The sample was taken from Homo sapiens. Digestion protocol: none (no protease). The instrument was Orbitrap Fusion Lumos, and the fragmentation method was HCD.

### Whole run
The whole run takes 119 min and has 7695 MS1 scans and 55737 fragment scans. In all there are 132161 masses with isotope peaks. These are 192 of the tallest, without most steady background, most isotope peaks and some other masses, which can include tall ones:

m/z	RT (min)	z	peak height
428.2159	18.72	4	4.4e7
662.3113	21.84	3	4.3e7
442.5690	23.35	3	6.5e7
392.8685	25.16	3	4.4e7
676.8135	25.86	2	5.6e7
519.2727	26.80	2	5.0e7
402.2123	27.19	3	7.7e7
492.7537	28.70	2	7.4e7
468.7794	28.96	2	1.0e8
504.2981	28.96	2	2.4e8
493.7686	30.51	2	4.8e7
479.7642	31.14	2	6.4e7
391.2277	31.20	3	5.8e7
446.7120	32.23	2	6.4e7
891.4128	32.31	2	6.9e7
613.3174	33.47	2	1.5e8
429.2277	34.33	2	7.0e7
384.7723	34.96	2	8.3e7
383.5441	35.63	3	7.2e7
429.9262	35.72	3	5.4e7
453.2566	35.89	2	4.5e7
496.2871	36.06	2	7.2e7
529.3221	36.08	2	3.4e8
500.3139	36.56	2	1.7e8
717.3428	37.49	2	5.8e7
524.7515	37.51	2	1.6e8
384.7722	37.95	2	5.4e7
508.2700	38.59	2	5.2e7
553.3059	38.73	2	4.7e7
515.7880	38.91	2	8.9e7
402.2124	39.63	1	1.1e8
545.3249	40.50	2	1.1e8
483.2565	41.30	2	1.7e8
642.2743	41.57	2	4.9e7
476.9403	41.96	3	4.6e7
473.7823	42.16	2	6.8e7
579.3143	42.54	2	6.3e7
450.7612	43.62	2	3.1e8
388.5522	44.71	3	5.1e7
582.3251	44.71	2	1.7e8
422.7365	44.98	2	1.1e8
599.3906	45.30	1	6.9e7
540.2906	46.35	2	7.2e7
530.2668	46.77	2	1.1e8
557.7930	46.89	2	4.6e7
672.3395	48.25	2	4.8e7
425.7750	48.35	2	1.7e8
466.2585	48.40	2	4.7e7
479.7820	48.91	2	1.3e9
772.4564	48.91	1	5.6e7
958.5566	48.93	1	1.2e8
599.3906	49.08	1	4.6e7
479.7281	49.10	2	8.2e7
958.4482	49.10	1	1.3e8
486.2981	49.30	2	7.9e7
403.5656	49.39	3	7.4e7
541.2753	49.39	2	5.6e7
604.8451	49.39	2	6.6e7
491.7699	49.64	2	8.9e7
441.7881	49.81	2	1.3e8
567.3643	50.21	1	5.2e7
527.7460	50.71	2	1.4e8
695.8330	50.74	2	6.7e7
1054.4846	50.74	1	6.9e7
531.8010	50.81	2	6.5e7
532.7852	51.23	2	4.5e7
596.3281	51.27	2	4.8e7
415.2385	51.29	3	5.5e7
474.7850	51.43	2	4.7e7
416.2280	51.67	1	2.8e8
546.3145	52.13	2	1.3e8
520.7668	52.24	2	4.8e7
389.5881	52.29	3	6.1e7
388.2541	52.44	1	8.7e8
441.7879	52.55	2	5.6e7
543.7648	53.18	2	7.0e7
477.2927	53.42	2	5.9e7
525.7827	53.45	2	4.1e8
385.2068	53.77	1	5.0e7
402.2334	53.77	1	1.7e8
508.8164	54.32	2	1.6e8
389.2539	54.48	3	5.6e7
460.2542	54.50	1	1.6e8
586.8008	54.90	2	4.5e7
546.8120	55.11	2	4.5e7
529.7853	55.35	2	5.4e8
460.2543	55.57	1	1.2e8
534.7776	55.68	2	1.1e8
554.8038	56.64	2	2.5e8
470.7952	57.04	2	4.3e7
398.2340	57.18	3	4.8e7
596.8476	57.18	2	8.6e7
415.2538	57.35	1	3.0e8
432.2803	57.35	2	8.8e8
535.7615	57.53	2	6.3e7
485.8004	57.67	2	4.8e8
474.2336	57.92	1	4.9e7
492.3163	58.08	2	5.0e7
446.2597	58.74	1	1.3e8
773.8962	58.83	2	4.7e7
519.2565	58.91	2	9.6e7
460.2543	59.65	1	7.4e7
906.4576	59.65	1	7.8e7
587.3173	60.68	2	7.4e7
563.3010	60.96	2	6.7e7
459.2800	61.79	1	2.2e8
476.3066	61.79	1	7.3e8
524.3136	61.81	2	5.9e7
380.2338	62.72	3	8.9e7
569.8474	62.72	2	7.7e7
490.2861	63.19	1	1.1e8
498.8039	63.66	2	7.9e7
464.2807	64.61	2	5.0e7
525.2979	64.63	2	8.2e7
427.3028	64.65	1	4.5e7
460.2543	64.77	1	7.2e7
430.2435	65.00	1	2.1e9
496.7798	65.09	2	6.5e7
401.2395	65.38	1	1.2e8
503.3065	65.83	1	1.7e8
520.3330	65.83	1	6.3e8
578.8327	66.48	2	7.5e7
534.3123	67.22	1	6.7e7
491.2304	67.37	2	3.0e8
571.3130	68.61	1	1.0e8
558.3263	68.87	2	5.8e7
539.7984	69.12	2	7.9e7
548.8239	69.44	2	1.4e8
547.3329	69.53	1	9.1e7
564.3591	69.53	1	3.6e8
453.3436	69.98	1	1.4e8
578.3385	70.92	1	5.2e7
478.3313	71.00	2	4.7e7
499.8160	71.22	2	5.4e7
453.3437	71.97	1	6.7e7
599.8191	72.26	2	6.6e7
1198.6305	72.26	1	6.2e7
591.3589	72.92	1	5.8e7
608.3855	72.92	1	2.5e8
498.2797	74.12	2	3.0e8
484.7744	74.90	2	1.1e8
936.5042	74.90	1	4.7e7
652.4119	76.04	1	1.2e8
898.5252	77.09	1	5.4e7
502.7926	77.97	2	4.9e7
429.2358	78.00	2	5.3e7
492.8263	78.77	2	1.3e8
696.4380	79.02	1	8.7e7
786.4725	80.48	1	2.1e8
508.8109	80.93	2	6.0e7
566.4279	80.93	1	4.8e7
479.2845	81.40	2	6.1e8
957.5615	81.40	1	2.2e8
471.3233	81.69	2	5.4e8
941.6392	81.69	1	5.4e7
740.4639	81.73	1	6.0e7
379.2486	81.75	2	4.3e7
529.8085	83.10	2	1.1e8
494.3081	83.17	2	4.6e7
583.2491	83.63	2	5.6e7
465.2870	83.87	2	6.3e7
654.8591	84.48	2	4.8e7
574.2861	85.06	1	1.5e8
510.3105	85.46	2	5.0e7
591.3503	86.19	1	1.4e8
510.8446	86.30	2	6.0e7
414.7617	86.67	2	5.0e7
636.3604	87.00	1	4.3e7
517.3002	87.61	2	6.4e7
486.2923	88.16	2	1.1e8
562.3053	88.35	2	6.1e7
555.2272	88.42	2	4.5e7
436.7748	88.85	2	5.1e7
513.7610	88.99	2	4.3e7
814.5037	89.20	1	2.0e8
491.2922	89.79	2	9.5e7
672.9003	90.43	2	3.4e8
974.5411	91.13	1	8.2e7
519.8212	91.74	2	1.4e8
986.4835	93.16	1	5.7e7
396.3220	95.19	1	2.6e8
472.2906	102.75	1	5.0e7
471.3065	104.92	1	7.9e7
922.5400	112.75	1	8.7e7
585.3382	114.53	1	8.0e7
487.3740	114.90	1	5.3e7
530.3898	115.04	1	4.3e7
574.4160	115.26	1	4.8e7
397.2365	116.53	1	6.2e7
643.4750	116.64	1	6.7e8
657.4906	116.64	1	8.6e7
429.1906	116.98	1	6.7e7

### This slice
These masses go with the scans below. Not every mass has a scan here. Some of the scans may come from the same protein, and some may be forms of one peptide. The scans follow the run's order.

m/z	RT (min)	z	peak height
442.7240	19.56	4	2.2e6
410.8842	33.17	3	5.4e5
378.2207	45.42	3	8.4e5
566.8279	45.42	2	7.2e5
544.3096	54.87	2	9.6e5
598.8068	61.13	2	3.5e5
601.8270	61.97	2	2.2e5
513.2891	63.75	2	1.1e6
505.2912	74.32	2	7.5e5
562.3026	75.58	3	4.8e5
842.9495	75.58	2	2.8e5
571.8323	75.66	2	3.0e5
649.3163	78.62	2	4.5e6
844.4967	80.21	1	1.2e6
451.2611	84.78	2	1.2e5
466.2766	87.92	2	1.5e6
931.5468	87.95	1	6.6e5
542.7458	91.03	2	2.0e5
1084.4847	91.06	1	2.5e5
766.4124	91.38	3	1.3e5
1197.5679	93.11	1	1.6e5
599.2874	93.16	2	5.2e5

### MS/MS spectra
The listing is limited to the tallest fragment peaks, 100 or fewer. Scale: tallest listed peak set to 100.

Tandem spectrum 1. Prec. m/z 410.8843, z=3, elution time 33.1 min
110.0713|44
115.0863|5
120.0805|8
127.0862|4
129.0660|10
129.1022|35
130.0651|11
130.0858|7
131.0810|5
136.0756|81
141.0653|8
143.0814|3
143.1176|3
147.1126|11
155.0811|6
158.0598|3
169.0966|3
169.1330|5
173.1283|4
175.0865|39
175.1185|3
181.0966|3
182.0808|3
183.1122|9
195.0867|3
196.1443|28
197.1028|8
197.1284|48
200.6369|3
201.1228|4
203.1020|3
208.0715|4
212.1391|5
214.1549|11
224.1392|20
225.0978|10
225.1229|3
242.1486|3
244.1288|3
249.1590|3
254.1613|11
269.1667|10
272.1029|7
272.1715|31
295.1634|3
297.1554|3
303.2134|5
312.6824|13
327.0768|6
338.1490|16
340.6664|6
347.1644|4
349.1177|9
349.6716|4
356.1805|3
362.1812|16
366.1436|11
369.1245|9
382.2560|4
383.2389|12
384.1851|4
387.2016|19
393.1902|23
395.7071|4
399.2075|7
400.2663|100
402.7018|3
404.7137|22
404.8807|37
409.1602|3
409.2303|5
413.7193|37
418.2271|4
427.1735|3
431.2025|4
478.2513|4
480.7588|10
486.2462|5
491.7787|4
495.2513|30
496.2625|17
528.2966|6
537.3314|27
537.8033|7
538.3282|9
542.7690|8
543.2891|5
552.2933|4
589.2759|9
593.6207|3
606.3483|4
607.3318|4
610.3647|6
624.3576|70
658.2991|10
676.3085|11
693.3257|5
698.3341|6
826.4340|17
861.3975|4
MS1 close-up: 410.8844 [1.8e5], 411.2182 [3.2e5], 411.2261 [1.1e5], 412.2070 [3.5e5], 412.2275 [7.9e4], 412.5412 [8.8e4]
Ion assignments: none
Sequence: none found

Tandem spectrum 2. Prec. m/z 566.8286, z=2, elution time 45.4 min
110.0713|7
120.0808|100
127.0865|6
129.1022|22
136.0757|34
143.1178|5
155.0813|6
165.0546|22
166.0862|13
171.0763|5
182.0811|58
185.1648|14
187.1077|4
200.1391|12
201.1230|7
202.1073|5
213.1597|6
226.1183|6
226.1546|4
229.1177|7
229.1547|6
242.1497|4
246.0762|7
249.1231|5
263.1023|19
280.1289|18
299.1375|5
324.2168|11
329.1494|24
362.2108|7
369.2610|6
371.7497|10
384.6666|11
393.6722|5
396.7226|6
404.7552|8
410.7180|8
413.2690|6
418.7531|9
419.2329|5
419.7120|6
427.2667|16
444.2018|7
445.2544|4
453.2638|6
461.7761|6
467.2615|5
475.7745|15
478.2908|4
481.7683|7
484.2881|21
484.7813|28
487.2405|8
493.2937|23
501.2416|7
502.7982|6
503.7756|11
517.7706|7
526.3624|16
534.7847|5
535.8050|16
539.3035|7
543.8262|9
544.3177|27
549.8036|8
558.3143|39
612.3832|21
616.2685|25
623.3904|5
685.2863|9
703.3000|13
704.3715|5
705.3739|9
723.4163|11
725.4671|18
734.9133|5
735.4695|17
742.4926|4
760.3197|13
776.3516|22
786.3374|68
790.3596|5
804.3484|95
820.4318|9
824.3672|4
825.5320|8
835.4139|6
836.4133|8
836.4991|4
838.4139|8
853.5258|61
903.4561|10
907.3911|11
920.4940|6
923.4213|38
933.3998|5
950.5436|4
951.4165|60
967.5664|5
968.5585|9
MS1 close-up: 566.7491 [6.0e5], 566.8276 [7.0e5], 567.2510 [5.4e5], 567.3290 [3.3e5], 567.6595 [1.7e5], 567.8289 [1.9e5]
Ion assignments: Imm-F = 120.0808, y1 = 166.0862, a2 = 185.1648, b2 = 213.1597, y2-NH3 = 263.1023, y2 = 280.1289, b3 = 369.2610, b7-NH3^2 = 418.7531, b7^2 = 427.2667, b8-NH3^2 = 475.7745, b8^2 = 484.2881, parent-NH3^2 = 558.3143, b5 = 612.3832, b6 = 725.4671, a7 = 825.5320, b7-NH3 = 836.4991, b7 = 853.5258, y7 = 920.4940, b8-NH3 = 950.5436, b8 = 967.5664
Sequence: LVRKDLQNF (near certain)
Likely also present: RQSEDSTFY, 2+, precursor 566.75. Ions: y1 = 182.0811, y2 = 329.1494, b4 = 501.2416, b5 = 616.2685, b6 = 703.3000, b7 = 804.3484, b8 = 951.4165

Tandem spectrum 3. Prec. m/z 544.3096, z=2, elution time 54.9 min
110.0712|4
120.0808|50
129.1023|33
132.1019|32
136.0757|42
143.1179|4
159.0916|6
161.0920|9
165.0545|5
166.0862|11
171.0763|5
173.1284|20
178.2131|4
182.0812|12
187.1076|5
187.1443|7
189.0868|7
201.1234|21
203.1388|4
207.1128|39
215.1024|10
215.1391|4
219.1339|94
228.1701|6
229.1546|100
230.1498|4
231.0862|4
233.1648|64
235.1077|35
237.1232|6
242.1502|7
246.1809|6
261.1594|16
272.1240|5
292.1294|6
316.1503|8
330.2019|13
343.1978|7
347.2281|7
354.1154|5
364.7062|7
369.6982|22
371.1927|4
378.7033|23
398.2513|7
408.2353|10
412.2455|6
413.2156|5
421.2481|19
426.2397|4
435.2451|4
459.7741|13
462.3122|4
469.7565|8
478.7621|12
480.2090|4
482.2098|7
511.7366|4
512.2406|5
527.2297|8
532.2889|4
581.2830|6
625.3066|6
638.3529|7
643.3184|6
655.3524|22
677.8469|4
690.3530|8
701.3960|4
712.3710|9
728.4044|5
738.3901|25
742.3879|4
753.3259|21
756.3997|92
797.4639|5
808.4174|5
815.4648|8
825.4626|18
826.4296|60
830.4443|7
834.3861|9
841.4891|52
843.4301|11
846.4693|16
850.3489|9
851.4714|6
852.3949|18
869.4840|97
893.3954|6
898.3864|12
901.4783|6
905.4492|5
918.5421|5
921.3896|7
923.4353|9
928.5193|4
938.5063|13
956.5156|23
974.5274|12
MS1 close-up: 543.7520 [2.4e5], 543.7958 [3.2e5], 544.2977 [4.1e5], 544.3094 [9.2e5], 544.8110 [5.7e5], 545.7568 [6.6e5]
Ion assignments: y1 = 132.1019, y2-H2O = 201.1234, y2 = 219.1339, b2 = 242.1502, b6-H2O^2 = 369.6982, b6^2 = 378.7033, b3 = 398.2513, b7-H2O^2 = 426.2397, b7^2 = 435.2451, b8-H2O^2 = 469.7565, b8^2 = 478.7621, b5 = 655.3524, a6 = 728.4044, b6-H2O = 738.3901, b6 = 756.3997, a7 = 841.4891, y7 = 846.4693, b7-H2O = 851.4714, b7 = 869.4840, a8 = 928.5193, b8-H2O = 938.5063, b8 = 956.5156, y8 = 974.5274
Sequence: IQRQETISL (near certain)

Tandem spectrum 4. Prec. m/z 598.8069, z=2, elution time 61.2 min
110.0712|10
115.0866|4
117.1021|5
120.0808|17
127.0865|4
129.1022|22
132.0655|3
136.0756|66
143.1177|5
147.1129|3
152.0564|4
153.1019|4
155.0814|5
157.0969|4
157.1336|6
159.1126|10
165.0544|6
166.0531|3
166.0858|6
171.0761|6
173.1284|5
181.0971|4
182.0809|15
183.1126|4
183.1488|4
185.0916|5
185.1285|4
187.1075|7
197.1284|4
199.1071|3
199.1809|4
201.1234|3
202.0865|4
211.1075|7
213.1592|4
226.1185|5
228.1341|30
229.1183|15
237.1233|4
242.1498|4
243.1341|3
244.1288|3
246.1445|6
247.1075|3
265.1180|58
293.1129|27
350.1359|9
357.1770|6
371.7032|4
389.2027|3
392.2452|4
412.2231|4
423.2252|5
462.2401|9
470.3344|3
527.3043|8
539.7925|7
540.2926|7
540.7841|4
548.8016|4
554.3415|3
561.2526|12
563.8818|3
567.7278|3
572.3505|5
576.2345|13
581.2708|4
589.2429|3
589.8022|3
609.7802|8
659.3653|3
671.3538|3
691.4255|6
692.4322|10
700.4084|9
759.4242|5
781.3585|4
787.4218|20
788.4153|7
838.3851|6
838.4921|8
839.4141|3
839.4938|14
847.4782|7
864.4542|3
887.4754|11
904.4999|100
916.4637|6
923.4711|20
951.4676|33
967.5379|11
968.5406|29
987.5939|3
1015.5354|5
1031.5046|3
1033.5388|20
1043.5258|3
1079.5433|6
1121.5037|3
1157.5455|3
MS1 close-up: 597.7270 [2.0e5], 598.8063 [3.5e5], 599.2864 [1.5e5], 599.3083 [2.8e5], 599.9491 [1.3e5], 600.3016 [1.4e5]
Ion assignments: Imm-F = 120.0808, Imm-Y = 136.0756, y2-H2O = 228.1341, y2-NH3 = 229.1183, int. IQ = 242.1498, y2 = 246.1445, a2 = 265.1180, b2 = 293.1129, b3 = 350.1359, y5 = 572.3505, parent-H2O^2 = 589.8022, y6 = 700.4084, b6 = 781.3585, b7 = 838.3851, y7 = 847.4782, y8-NH3 = 887.4754, y8 = 904.4999, a8 = 923.4711, b8 = 951.4676, y9-H2O = 1015.5354, y9 = 1033.5388
Sequence: YEGFQRGIQV (near certain)

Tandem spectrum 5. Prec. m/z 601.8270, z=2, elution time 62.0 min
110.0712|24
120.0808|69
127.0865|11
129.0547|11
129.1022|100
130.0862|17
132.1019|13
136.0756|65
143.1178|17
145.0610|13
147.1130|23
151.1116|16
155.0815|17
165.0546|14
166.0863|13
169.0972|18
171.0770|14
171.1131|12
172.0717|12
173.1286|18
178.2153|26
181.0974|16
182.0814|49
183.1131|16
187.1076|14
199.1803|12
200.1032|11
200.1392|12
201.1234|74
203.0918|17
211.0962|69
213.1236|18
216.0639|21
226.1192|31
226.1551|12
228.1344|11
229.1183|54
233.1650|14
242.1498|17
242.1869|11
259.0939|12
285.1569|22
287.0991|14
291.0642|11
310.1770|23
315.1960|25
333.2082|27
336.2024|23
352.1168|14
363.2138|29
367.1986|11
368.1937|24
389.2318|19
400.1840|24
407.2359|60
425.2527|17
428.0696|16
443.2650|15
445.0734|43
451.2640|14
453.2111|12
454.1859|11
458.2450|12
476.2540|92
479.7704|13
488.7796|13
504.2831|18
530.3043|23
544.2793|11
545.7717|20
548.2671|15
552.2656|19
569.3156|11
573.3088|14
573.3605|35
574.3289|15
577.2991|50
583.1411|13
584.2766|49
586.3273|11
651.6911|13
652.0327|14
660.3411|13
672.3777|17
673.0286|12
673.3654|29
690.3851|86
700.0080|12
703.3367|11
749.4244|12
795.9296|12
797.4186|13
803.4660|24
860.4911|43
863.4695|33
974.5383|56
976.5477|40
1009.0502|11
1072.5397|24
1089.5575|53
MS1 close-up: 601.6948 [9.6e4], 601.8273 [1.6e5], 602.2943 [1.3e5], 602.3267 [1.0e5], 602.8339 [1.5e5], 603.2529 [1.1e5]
Ion assignments: y1-H2O = 129.1022, y1-NH3 = 130.0862, y1 = 147.1130, a2 = 201.1234, b2 = 229.1183, int. NGL = 285.1569, int. DNG = 287.0991, b4 = 400.1840, y4-H2O = 458.2450, y4 = 476.2540, y5 = 577.2991, y6-H2O = 672.3777, y6-NH3 = 673.3654, y6 = 690.3851, y7 = 803.4660, y8 = 860.4911, y9 = 974.5383, y10-NH3 = 1072.5397, y10 = 1089.5575
Sequence: IDNGLLTPTMK (near certain)

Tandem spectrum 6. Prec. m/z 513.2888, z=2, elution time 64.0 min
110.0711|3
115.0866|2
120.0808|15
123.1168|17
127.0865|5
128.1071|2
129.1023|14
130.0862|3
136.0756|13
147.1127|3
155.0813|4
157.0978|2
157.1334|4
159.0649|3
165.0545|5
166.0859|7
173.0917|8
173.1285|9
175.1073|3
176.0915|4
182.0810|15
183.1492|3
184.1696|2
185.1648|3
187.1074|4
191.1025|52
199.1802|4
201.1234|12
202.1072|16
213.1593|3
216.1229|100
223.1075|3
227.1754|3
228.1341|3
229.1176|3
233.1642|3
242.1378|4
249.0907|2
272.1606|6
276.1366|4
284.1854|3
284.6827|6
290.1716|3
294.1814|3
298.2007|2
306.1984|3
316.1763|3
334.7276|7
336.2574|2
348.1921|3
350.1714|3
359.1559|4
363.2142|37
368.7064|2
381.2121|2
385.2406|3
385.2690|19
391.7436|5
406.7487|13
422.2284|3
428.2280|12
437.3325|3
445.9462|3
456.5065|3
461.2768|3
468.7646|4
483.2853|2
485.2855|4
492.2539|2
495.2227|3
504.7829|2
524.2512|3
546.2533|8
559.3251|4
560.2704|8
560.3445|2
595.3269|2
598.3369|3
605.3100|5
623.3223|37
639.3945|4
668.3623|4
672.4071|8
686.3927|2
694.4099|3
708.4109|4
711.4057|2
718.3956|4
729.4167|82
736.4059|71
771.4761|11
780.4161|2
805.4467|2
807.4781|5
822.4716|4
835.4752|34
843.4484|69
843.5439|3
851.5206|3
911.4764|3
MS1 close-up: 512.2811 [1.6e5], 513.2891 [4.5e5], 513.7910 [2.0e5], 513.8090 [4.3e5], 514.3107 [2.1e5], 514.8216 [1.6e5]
Ion assignments: Imm-F = 120.0808, y2-H2O = 173.0917, y2 = 191.1025, y3-H2O = 272.1606, b2 = 276.1366, y3 = 290.1716, int. TFV = 348.1921, b6^2 = 368.7064, y4-H2O = 385.2406, int. TFVI = 461.2768, b8^2 = 468.7646, b4 = 524.2512, b5-CH4SO = 559.3251, a5 = 595.3269, b5-H2O = 605.3100, b5 = 623.3223, b6-CH4SO = 672.4071, a6 = 708.4109, b6-H2O = 718.3956, b6 = 736.4059, b7-CH4SO = 771.4761, a7 = 807.4781, b7 = 835.4752
Sequence: KM[Oxidation]TFVIVTA (near certain)

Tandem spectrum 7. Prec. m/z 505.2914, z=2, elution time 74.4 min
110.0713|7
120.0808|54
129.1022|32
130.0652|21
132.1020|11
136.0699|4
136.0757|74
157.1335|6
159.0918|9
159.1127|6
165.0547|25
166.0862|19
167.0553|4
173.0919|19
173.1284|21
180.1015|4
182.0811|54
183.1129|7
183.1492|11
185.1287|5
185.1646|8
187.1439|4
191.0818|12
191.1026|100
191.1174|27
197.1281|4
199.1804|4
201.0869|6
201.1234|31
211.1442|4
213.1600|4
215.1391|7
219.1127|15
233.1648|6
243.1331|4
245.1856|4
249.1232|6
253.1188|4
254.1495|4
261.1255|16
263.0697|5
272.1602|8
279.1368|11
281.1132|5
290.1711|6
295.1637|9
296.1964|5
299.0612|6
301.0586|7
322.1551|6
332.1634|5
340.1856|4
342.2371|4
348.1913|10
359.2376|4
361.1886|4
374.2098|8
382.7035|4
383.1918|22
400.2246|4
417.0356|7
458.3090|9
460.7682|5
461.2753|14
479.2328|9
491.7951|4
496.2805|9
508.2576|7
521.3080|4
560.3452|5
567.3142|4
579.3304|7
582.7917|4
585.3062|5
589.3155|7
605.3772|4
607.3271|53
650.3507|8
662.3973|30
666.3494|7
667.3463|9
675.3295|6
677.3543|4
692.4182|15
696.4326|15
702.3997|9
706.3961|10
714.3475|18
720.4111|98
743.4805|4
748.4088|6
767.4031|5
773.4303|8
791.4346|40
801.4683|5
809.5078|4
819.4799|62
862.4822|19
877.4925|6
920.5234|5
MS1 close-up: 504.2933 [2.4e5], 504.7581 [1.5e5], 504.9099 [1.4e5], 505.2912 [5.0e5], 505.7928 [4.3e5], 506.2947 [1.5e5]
Relative to scan 6, the neutral mass is about 15.99 Da lighter. The peaks in common include scan 6's y2 and y3. Shifted by that mass, divided by the ion's charge: that scan's b4 to 508.2576, b5 to 607.3271, b6 to 720.4111, b7 to 819.4799, b8^2 to 460.7682.
Ion assignments: Imm-F = 120.0808, y2-H2O = 173.0919, y2 = 191.1026, y3-H2O = 272.1602, y3 = 290.1711, b5-H2O^2 = 295.1637, int. TFV = 348.1913, b3 = 361.1886, b8^2 = 460.7682, int. TFVI = 461.2753, int. MTFV = 479.2328, parent-H2O^2 = 496.2805, b4 = 508.2576, a5 = 579.3304, b5-H2O = 589.3155, b5 = 607.3271, a6 = 692.4182, b6-H2O = 702.3997, b6 = 720.4111, b7-H2O = 801.4683, b7 = 819.4799, b8 = 920.5234
Sequence: KMTFVIVTA (near certain)
Likely also present: FAEGFVRAL, 2+, precursor 505.28. Ions: y1 = 132.1020, b2 = 219.1127, y3 = 359.2376, y4 = 458.3090, y5 = 605.3772, y6 = 662.3973, y8 = 862.4822

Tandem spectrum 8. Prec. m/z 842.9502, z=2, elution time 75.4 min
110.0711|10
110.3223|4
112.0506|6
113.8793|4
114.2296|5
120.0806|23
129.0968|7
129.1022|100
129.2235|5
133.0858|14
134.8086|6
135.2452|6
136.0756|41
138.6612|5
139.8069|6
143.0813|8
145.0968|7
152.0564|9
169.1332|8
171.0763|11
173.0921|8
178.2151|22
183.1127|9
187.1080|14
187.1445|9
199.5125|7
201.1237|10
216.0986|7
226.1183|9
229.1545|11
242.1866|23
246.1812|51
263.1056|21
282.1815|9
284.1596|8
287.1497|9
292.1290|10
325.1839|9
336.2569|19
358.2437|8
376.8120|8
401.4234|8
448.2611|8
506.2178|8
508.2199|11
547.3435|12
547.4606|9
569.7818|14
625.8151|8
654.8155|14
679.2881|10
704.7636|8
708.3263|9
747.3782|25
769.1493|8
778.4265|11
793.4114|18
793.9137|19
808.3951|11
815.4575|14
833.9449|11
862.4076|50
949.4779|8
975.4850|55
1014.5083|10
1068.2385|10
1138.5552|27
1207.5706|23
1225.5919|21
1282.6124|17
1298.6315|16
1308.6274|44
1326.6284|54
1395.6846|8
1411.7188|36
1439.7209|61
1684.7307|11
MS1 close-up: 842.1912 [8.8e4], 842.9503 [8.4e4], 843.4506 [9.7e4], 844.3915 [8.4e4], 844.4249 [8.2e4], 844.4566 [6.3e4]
Ion assignments: Imm-F = 120.0806, Imm-Y = 136.0756, int. SQ = 216.0986, y2-NH3 = 229.1545, int. IK = 242.1866, y2 = 246.1812, b2-NH3 = 287.1497, y5 = 547.3435, b9^2 = 569.7818, b11-H2O^2 = 654.8155, b6 = 747.3782, parent-H2O^2 = 833.9449, b7 = 862.4076, b8 = 975.4850, b9 = 1138.5552, b10-H2O = 1207.5706, b10 = 1225.5919, a11 = 1298.6315, b11-H2O = 1308.6274, b11 = 1326.6284, a12 = 1411.7188, b12 = 1439.7209
Sequence: FRSQIDDLYSTIKV (near certain)

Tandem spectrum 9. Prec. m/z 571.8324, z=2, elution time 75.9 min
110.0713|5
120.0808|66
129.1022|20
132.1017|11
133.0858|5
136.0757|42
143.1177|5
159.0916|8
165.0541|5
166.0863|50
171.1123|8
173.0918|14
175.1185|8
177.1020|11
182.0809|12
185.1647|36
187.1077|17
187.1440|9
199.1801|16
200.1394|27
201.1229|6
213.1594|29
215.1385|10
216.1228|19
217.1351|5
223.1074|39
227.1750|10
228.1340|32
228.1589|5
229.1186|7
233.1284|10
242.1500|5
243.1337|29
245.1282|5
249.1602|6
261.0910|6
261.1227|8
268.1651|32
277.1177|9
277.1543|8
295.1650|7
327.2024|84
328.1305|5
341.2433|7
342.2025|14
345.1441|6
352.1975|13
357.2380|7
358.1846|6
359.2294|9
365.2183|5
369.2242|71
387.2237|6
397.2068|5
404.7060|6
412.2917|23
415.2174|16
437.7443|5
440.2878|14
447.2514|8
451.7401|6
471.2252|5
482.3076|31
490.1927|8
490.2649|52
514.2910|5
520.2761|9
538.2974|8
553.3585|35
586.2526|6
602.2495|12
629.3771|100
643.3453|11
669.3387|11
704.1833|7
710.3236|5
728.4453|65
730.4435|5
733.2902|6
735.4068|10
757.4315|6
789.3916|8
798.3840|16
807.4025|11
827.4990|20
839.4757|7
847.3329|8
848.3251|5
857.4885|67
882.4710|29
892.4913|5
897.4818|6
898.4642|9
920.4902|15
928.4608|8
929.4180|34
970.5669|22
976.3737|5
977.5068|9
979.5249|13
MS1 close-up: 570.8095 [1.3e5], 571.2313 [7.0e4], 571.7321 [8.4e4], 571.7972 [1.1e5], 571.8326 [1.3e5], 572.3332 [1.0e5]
Ion assignments: Imm-F = 120.0808, b2 = 173.0918, y1 = 175.1185, b3-H2O = 268.1651, int. IEV = 342.2025, y3-NH3 = 352.1975, y3 = 369.2242, a4 = 387.2237, b4-H2O = 397.2068, b4 = 415.2174, y4 = 482.3076, b5 = 514.2910, y5 = 629.3771, b6-H2O = 643.3453, y6 = 728.4453, y7-H2O = 839.4757, y7 = 857.4885, y8 = 970.5669
Sequence: ATIEVFLPPR (near certain)

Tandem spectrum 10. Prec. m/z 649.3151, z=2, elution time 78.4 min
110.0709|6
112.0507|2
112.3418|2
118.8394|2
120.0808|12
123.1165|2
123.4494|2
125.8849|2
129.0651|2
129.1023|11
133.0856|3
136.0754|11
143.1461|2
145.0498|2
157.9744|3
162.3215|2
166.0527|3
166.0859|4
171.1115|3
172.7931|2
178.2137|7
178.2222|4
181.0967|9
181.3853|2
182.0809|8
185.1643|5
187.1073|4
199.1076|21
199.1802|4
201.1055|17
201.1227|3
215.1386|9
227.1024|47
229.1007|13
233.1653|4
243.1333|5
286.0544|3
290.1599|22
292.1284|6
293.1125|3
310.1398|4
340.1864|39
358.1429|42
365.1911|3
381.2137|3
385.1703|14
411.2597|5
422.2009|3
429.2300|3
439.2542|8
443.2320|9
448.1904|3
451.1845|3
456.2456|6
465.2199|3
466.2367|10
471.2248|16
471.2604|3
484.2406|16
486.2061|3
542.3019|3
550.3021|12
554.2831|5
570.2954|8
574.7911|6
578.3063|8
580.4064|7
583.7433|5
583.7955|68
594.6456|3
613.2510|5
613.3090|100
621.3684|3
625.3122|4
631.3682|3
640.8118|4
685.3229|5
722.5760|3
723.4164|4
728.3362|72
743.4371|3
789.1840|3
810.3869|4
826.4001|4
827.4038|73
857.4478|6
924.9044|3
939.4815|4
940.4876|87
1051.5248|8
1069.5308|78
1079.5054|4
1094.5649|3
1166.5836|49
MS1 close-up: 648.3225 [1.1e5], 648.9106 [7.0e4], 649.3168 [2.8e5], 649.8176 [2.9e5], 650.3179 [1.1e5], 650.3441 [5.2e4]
Ion assignments: Imm-F = 120.0808, Imm-Y = 136.0754, y1 = 182.0809, int. PE-CO = 199.1076, a2 = 201.1055, int. EL-CO = 215.1386, int. PE = 227.1024, b2 = 229.1007, int. EL = 243.1333, y2-H2O = 292.1284, y2-NH3 = 293.1125, y2 = 310.1398, int. PEL = 340.1864, b3 = 358.1429, int. PELV = 439.2542, a4 = 443.2320, y3 = 466.2367, b4 = 471.2248, a5 = 542.3019, int. PELVD = 554.2831, b5 = 570.2954, y9-H2O^2 = 574.7911, y9^2 = 583.7955, y4 = 613.3090, b6 = 685.3229, y5 = 728.3362, y6 = 827.4038, y7 = 940.4876, y8-H2O = 1051.5248, y8 = 1069.5308, y9 = 1166.5836
Sequence: MPELVDFRQY (near certain)

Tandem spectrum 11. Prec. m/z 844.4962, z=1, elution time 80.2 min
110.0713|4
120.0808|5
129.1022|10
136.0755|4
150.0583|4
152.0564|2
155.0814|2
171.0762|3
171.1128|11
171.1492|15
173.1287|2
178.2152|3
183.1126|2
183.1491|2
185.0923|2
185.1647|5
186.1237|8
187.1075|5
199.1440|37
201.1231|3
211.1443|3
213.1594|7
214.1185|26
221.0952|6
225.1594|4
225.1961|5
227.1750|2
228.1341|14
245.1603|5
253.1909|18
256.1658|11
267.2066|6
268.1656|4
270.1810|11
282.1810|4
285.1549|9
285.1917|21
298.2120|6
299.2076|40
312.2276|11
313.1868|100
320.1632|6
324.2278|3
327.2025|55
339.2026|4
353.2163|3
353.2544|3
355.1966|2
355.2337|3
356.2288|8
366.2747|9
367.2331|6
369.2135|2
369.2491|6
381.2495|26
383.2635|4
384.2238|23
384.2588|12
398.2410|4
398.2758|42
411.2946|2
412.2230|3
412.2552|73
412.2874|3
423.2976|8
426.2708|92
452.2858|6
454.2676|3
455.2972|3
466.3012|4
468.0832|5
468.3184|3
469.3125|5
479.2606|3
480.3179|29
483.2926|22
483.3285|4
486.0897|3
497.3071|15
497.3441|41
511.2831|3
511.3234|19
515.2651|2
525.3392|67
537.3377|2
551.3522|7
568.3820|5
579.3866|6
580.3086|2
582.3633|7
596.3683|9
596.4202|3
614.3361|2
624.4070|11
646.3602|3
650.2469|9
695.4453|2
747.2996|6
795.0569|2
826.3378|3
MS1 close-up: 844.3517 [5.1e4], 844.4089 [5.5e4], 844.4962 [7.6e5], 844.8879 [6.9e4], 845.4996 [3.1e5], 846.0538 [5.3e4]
Ion assignments: y1 = 150.0583, a2 = 171.1492, b2 = 199.1440, int. GGV = 214.1185, y2 = 221.0952, int. IGG = 228.1341, int. GVV = 256.1658, int. VIG = 270.1810, b3 = 312.2276, int. GGVV = 313.1868, y3 = 320.1632, int. VIGG = 327.2025, b4 = 369.2491, a5 = 398.2758, b5 = 426.2708, a6 = 497.3441, b6 = 525.3392, b7 = 624.4070, y7 = 646.3602, b8 = 695.4453
Sequence: VVIGGVVAM (near certain)

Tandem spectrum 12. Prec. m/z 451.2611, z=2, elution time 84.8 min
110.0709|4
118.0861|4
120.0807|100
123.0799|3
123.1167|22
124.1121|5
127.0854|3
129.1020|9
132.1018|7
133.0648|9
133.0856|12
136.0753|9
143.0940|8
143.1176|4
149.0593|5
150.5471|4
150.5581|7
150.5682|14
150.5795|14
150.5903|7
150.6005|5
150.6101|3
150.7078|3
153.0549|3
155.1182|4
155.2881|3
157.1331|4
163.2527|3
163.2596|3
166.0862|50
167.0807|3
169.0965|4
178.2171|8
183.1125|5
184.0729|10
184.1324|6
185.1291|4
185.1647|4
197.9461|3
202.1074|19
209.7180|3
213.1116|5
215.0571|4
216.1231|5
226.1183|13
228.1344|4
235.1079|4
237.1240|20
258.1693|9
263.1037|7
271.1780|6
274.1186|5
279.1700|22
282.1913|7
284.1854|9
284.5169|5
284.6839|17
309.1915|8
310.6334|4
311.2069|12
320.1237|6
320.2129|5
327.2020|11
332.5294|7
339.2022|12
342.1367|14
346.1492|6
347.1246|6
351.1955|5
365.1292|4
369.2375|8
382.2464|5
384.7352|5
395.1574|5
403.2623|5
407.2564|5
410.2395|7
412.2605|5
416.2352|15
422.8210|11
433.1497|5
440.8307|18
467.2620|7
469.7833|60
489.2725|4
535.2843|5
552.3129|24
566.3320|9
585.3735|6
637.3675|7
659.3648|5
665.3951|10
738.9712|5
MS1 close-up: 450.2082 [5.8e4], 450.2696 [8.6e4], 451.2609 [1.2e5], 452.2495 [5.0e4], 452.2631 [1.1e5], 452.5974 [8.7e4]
Ion assignments: Imm-F = 120.0807, y1 = 166.0862, int. PAG = 226.1183, b2 = 228.1344, y2 = 237.1240, b3-H2O = 309.1915, b3 = 327.2020, int. PAGL = 339.2022, int. PAGLA = 410.2395, b6-NH3 = 535.2843, b6 = 552.3129, b7 = 665.3951
Sequence: QVVPAGLAF (toss-up) / VQPVQLAF (long shot)

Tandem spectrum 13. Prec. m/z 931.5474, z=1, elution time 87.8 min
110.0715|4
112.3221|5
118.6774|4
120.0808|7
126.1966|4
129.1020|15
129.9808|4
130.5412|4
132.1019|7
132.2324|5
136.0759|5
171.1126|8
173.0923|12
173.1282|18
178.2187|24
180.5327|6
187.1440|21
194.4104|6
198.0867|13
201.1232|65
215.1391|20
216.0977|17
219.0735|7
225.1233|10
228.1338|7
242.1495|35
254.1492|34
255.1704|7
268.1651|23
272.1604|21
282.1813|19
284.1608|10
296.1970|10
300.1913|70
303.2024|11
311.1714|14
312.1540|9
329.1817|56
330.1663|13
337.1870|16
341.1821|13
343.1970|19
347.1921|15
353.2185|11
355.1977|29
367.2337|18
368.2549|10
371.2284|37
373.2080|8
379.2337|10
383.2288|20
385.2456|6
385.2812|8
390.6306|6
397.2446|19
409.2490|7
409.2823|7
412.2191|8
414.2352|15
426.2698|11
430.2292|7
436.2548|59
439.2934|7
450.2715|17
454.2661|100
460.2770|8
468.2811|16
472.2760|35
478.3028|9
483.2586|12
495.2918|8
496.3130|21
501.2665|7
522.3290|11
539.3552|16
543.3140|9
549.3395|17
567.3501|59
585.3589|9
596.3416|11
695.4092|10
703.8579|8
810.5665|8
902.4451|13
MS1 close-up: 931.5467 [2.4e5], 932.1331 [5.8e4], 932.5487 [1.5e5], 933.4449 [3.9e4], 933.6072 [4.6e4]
Ion assignments: y1 = 132.1019, a2 = 173.1282, b2 = 201.1232, int. VAT-H2O = 254.1492, int. VAT = 272.1604, b3 = 300.1913, y3-H2O = 329.1817, int. TLQ = 343.1970, y3 = 347.1921, b4-H2O = 353.2185, b4 = 371.2284, int. LVAT = 385.2456, int. ATLQ = 414.2352, int. TLQS = 430.2292, b5-H2O = 454.2661, y4 = 460.2770, b5 = 472.2760, y5-H2O = 543.3140, b6-H2O = 567.3501, b6 = 585.3589, b7-H2O = 695.4092
Sequence: SLVATLQSL (near certain)

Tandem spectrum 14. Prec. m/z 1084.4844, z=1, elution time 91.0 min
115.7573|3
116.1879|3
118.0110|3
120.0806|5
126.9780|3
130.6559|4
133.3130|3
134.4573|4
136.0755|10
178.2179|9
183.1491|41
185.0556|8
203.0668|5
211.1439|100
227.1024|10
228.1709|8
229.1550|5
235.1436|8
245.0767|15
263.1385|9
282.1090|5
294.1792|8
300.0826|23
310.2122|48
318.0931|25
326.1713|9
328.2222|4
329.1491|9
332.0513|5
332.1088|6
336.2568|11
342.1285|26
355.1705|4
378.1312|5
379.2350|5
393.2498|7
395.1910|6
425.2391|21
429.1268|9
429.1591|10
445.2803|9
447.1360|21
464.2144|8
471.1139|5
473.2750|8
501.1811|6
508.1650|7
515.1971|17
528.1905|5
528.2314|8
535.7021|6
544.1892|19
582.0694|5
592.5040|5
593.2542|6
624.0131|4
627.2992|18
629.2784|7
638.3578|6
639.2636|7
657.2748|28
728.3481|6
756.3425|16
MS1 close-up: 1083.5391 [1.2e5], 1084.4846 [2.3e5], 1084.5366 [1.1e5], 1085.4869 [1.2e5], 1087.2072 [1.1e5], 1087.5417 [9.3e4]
Ion assignments: Imm-F = 120.0806, Imm-Y = 136.0755, b2 = 203.0668, int. PLV = 310.2122, b3 = 318.0931, y2 = 329.1491, int. SDE = 332.1088, int. DEP = 342.1285, b4-H2O = 429.1268, int. SDEP = 429.1591, b4 = 447.1360, int. PLVY = 473.2750, b5 = 544.1892, a6 = 629.2784, y5 = 638.3578, b6-H2O = 639.2636, b6 = 657.2748, a7 = 728.3481, b7 = 756.3425
Sequence: DSDEPLVYF (near certain)

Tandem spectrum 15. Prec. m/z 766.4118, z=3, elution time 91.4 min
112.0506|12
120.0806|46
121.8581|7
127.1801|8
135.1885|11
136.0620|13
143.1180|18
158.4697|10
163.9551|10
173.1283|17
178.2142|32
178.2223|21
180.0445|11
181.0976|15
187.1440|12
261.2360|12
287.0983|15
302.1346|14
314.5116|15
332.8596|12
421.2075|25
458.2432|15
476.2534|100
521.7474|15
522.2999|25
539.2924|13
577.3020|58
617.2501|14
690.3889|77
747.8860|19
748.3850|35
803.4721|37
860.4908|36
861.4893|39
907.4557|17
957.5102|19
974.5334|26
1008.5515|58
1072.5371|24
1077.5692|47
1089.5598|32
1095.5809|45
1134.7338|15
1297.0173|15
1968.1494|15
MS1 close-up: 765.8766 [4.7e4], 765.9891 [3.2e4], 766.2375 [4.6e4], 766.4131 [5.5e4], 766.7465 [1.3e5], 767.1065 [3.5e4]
Against scan 5, this peptide measures about 1094.57 Da heavier. Shared peaks include that scan's y4, y5, y6, y7, y8, y9 and y10.
Ion assignments: Imm-F = 120.0806, a2 = 143.1180, y3-H2O^2 = 181.0976, int. DNG = 287.0983, y4-H2O = 458.2432, y4 = 476.2534, b5 = 522.2999, b10-H2O^2 = 539.2924, y5 = 577.3020, y6 = 690.3889, b14^2 = 747.8860, b14^2 M+1 = 748.3850, y7 = 803.4721, y8 = 860.4908, b8 = 861.4893, y9-NH3 = 957.5102, y9 = 974.5334, b9 = 1008.5515, y10-NH3 = 1072.5371, b10-H2O = 1077.5692, y10 = 1089.5598, b10 = 1095.5809
Sequence: GITLHPELFSIDNGLLTPTMK (near certain)

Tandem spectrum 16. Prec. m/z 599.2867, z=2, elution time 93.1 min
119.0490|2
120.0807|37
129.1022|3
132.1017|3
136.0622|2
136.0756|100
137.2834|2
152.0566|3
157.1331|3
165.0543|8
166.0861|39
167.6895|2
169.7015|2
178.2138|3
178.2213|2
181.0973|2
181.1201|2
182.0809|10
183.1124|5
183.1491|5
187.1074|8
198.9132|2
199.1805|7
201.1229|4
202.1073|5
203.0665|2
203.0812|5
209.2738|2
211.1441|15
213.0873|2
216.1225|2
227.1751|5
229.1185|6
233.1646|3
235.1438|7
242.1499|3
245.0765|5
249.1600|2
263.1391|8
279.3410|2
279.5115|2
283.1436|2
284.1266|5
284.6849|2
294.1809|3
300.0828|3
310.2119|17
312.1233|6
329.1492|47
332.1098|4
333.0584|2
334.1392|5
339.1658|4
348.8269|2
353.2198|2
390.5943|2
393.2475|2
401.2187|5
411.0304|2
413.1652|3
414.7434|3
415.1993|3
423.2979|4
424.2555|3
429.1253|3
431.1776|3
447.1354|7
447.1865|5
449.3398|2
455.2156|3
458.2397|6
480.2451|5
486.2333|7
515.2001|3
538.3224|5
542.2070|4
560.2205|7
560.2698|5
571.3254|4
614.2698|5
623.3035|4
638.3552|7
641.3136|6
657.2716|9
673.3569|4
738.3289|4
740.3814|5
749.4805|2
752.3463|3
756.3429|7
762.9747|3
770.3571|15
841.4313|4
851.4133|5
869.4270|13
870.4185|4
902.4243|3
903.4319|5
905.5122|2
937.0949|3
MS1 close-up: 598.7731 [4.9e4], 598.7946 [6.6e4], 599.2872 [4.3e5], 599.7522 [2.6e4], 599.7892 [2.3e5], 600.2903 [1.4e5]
Relative to scan 14, this peptide measures about 113.08 Da heavier. The peaks in common include scan 14's y2 and y5. Moved by the same mass: scan 14's b3 to 431.1776 (b4 here), b4 to 560.2205 (b5 here), b5 to 657.2716 (b6 here), b6 to 770.3571 (b7 here), b7 to 869.4270 (b8 here).
Ion assignments: Imm-F = 120.0807, Imm-Y = 136.0756, y1 = 166.0861, int. PL-CO = 183.1491, a2 = 201.1229, int. DS = 203.0665, int. PL = 211.1441, b2 = 229.1185, int. VY-CO = 235.1438, int. DE = 245.0765, int. VY = 263.1391, int. PLV = 310.2119, y2 = 329.1492, int. SDE = 332.1098, b4-H2O = 413.1652, b4 = 431.1776, int. DSDE = 447.1354, int. DEPL = 455.2156, b5-H2O = 542.2070, b5 = 560.2205, y5 = 638.3552, b6 = 657.2716, b7-H2O = 752.3463, b7 = 770.3571, a8 = 841.4313, b8-H2O = 851.4133, b8 = 869.4270
Sequence: LDSDEPLVYF (near certain)

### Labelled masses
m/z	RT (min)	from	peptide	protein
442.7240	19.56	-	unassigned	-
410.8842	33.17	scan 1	unassigned	-
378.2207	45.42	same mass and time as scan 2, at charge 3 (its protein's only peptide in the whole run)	LVRKDLQNF	S100A9 (rests on one peptide)
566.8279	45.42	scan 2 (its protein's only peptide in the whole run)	LVRKDLQNF	S100A9 (rests on one peptide)
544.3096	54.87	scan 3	IQRQETISL	MX1
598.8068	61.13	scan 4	YEGFQRGIQV	ACSL1
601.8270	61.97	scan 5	IDNGLLTPTMK	ACSL1
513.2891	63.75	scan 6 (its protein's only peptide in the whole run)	KM[Oxidation]TFVIVTA	AVPR1A (rests on one peptide)
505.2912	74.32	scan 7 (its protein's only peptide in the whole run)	KMTFVIVTA	AVPR1A (rests on one peptide)
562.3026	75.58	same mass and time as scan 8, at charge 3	FRSQIDDLYSTIKV	ACSL1
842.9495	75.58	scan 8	FRSQIDDLYSTIKV	ACSL1
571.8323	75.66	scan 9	ATIEVFLPPR	NUB1
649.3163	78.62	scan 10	MPELVDFRQY	ACSL1
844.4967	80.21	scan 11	VVIGGVVAM	IFI27
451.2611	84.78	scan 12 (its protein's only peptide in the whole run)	QVVPAGLAF (only a guess)	PAQR8, if the peptide is right (rests on one peptide)
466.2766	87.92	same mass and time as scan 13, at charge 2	SLVATLQSL	IFI27
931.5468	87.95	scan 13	SLVATLQSL	IFI27
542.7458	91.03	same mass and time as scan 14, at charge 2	DSDEPLVYF	ACSL1
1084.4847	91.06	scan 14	DSDEPLVYF	ACSL1
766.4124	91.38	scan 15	GITLHPELFSIDNGLLTPTMK	ACSL1
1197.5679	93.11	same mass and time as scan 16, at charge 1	LDSDEPLVYF	ACSL1
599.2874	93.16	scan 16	LDSDEPLVYF	ACSL1

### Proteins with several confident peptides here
- Scans 4, 5, 8, 10, 14, 15 and 16: 7 peptides of Long-chain-fatty-acid--CoA ligase 1 (ACSL1, P33121). These scans cover residues 12-21, 76-85, 93-102, 655-675 and 685-698 of its 698 residues.
- Scans 11 and 13: 2 peptides of Interferon alpha-inducible protein 27, mitochondrial (IFI27, P40305). These scans cover residues 36-44 and 86-94 of its 122 residues.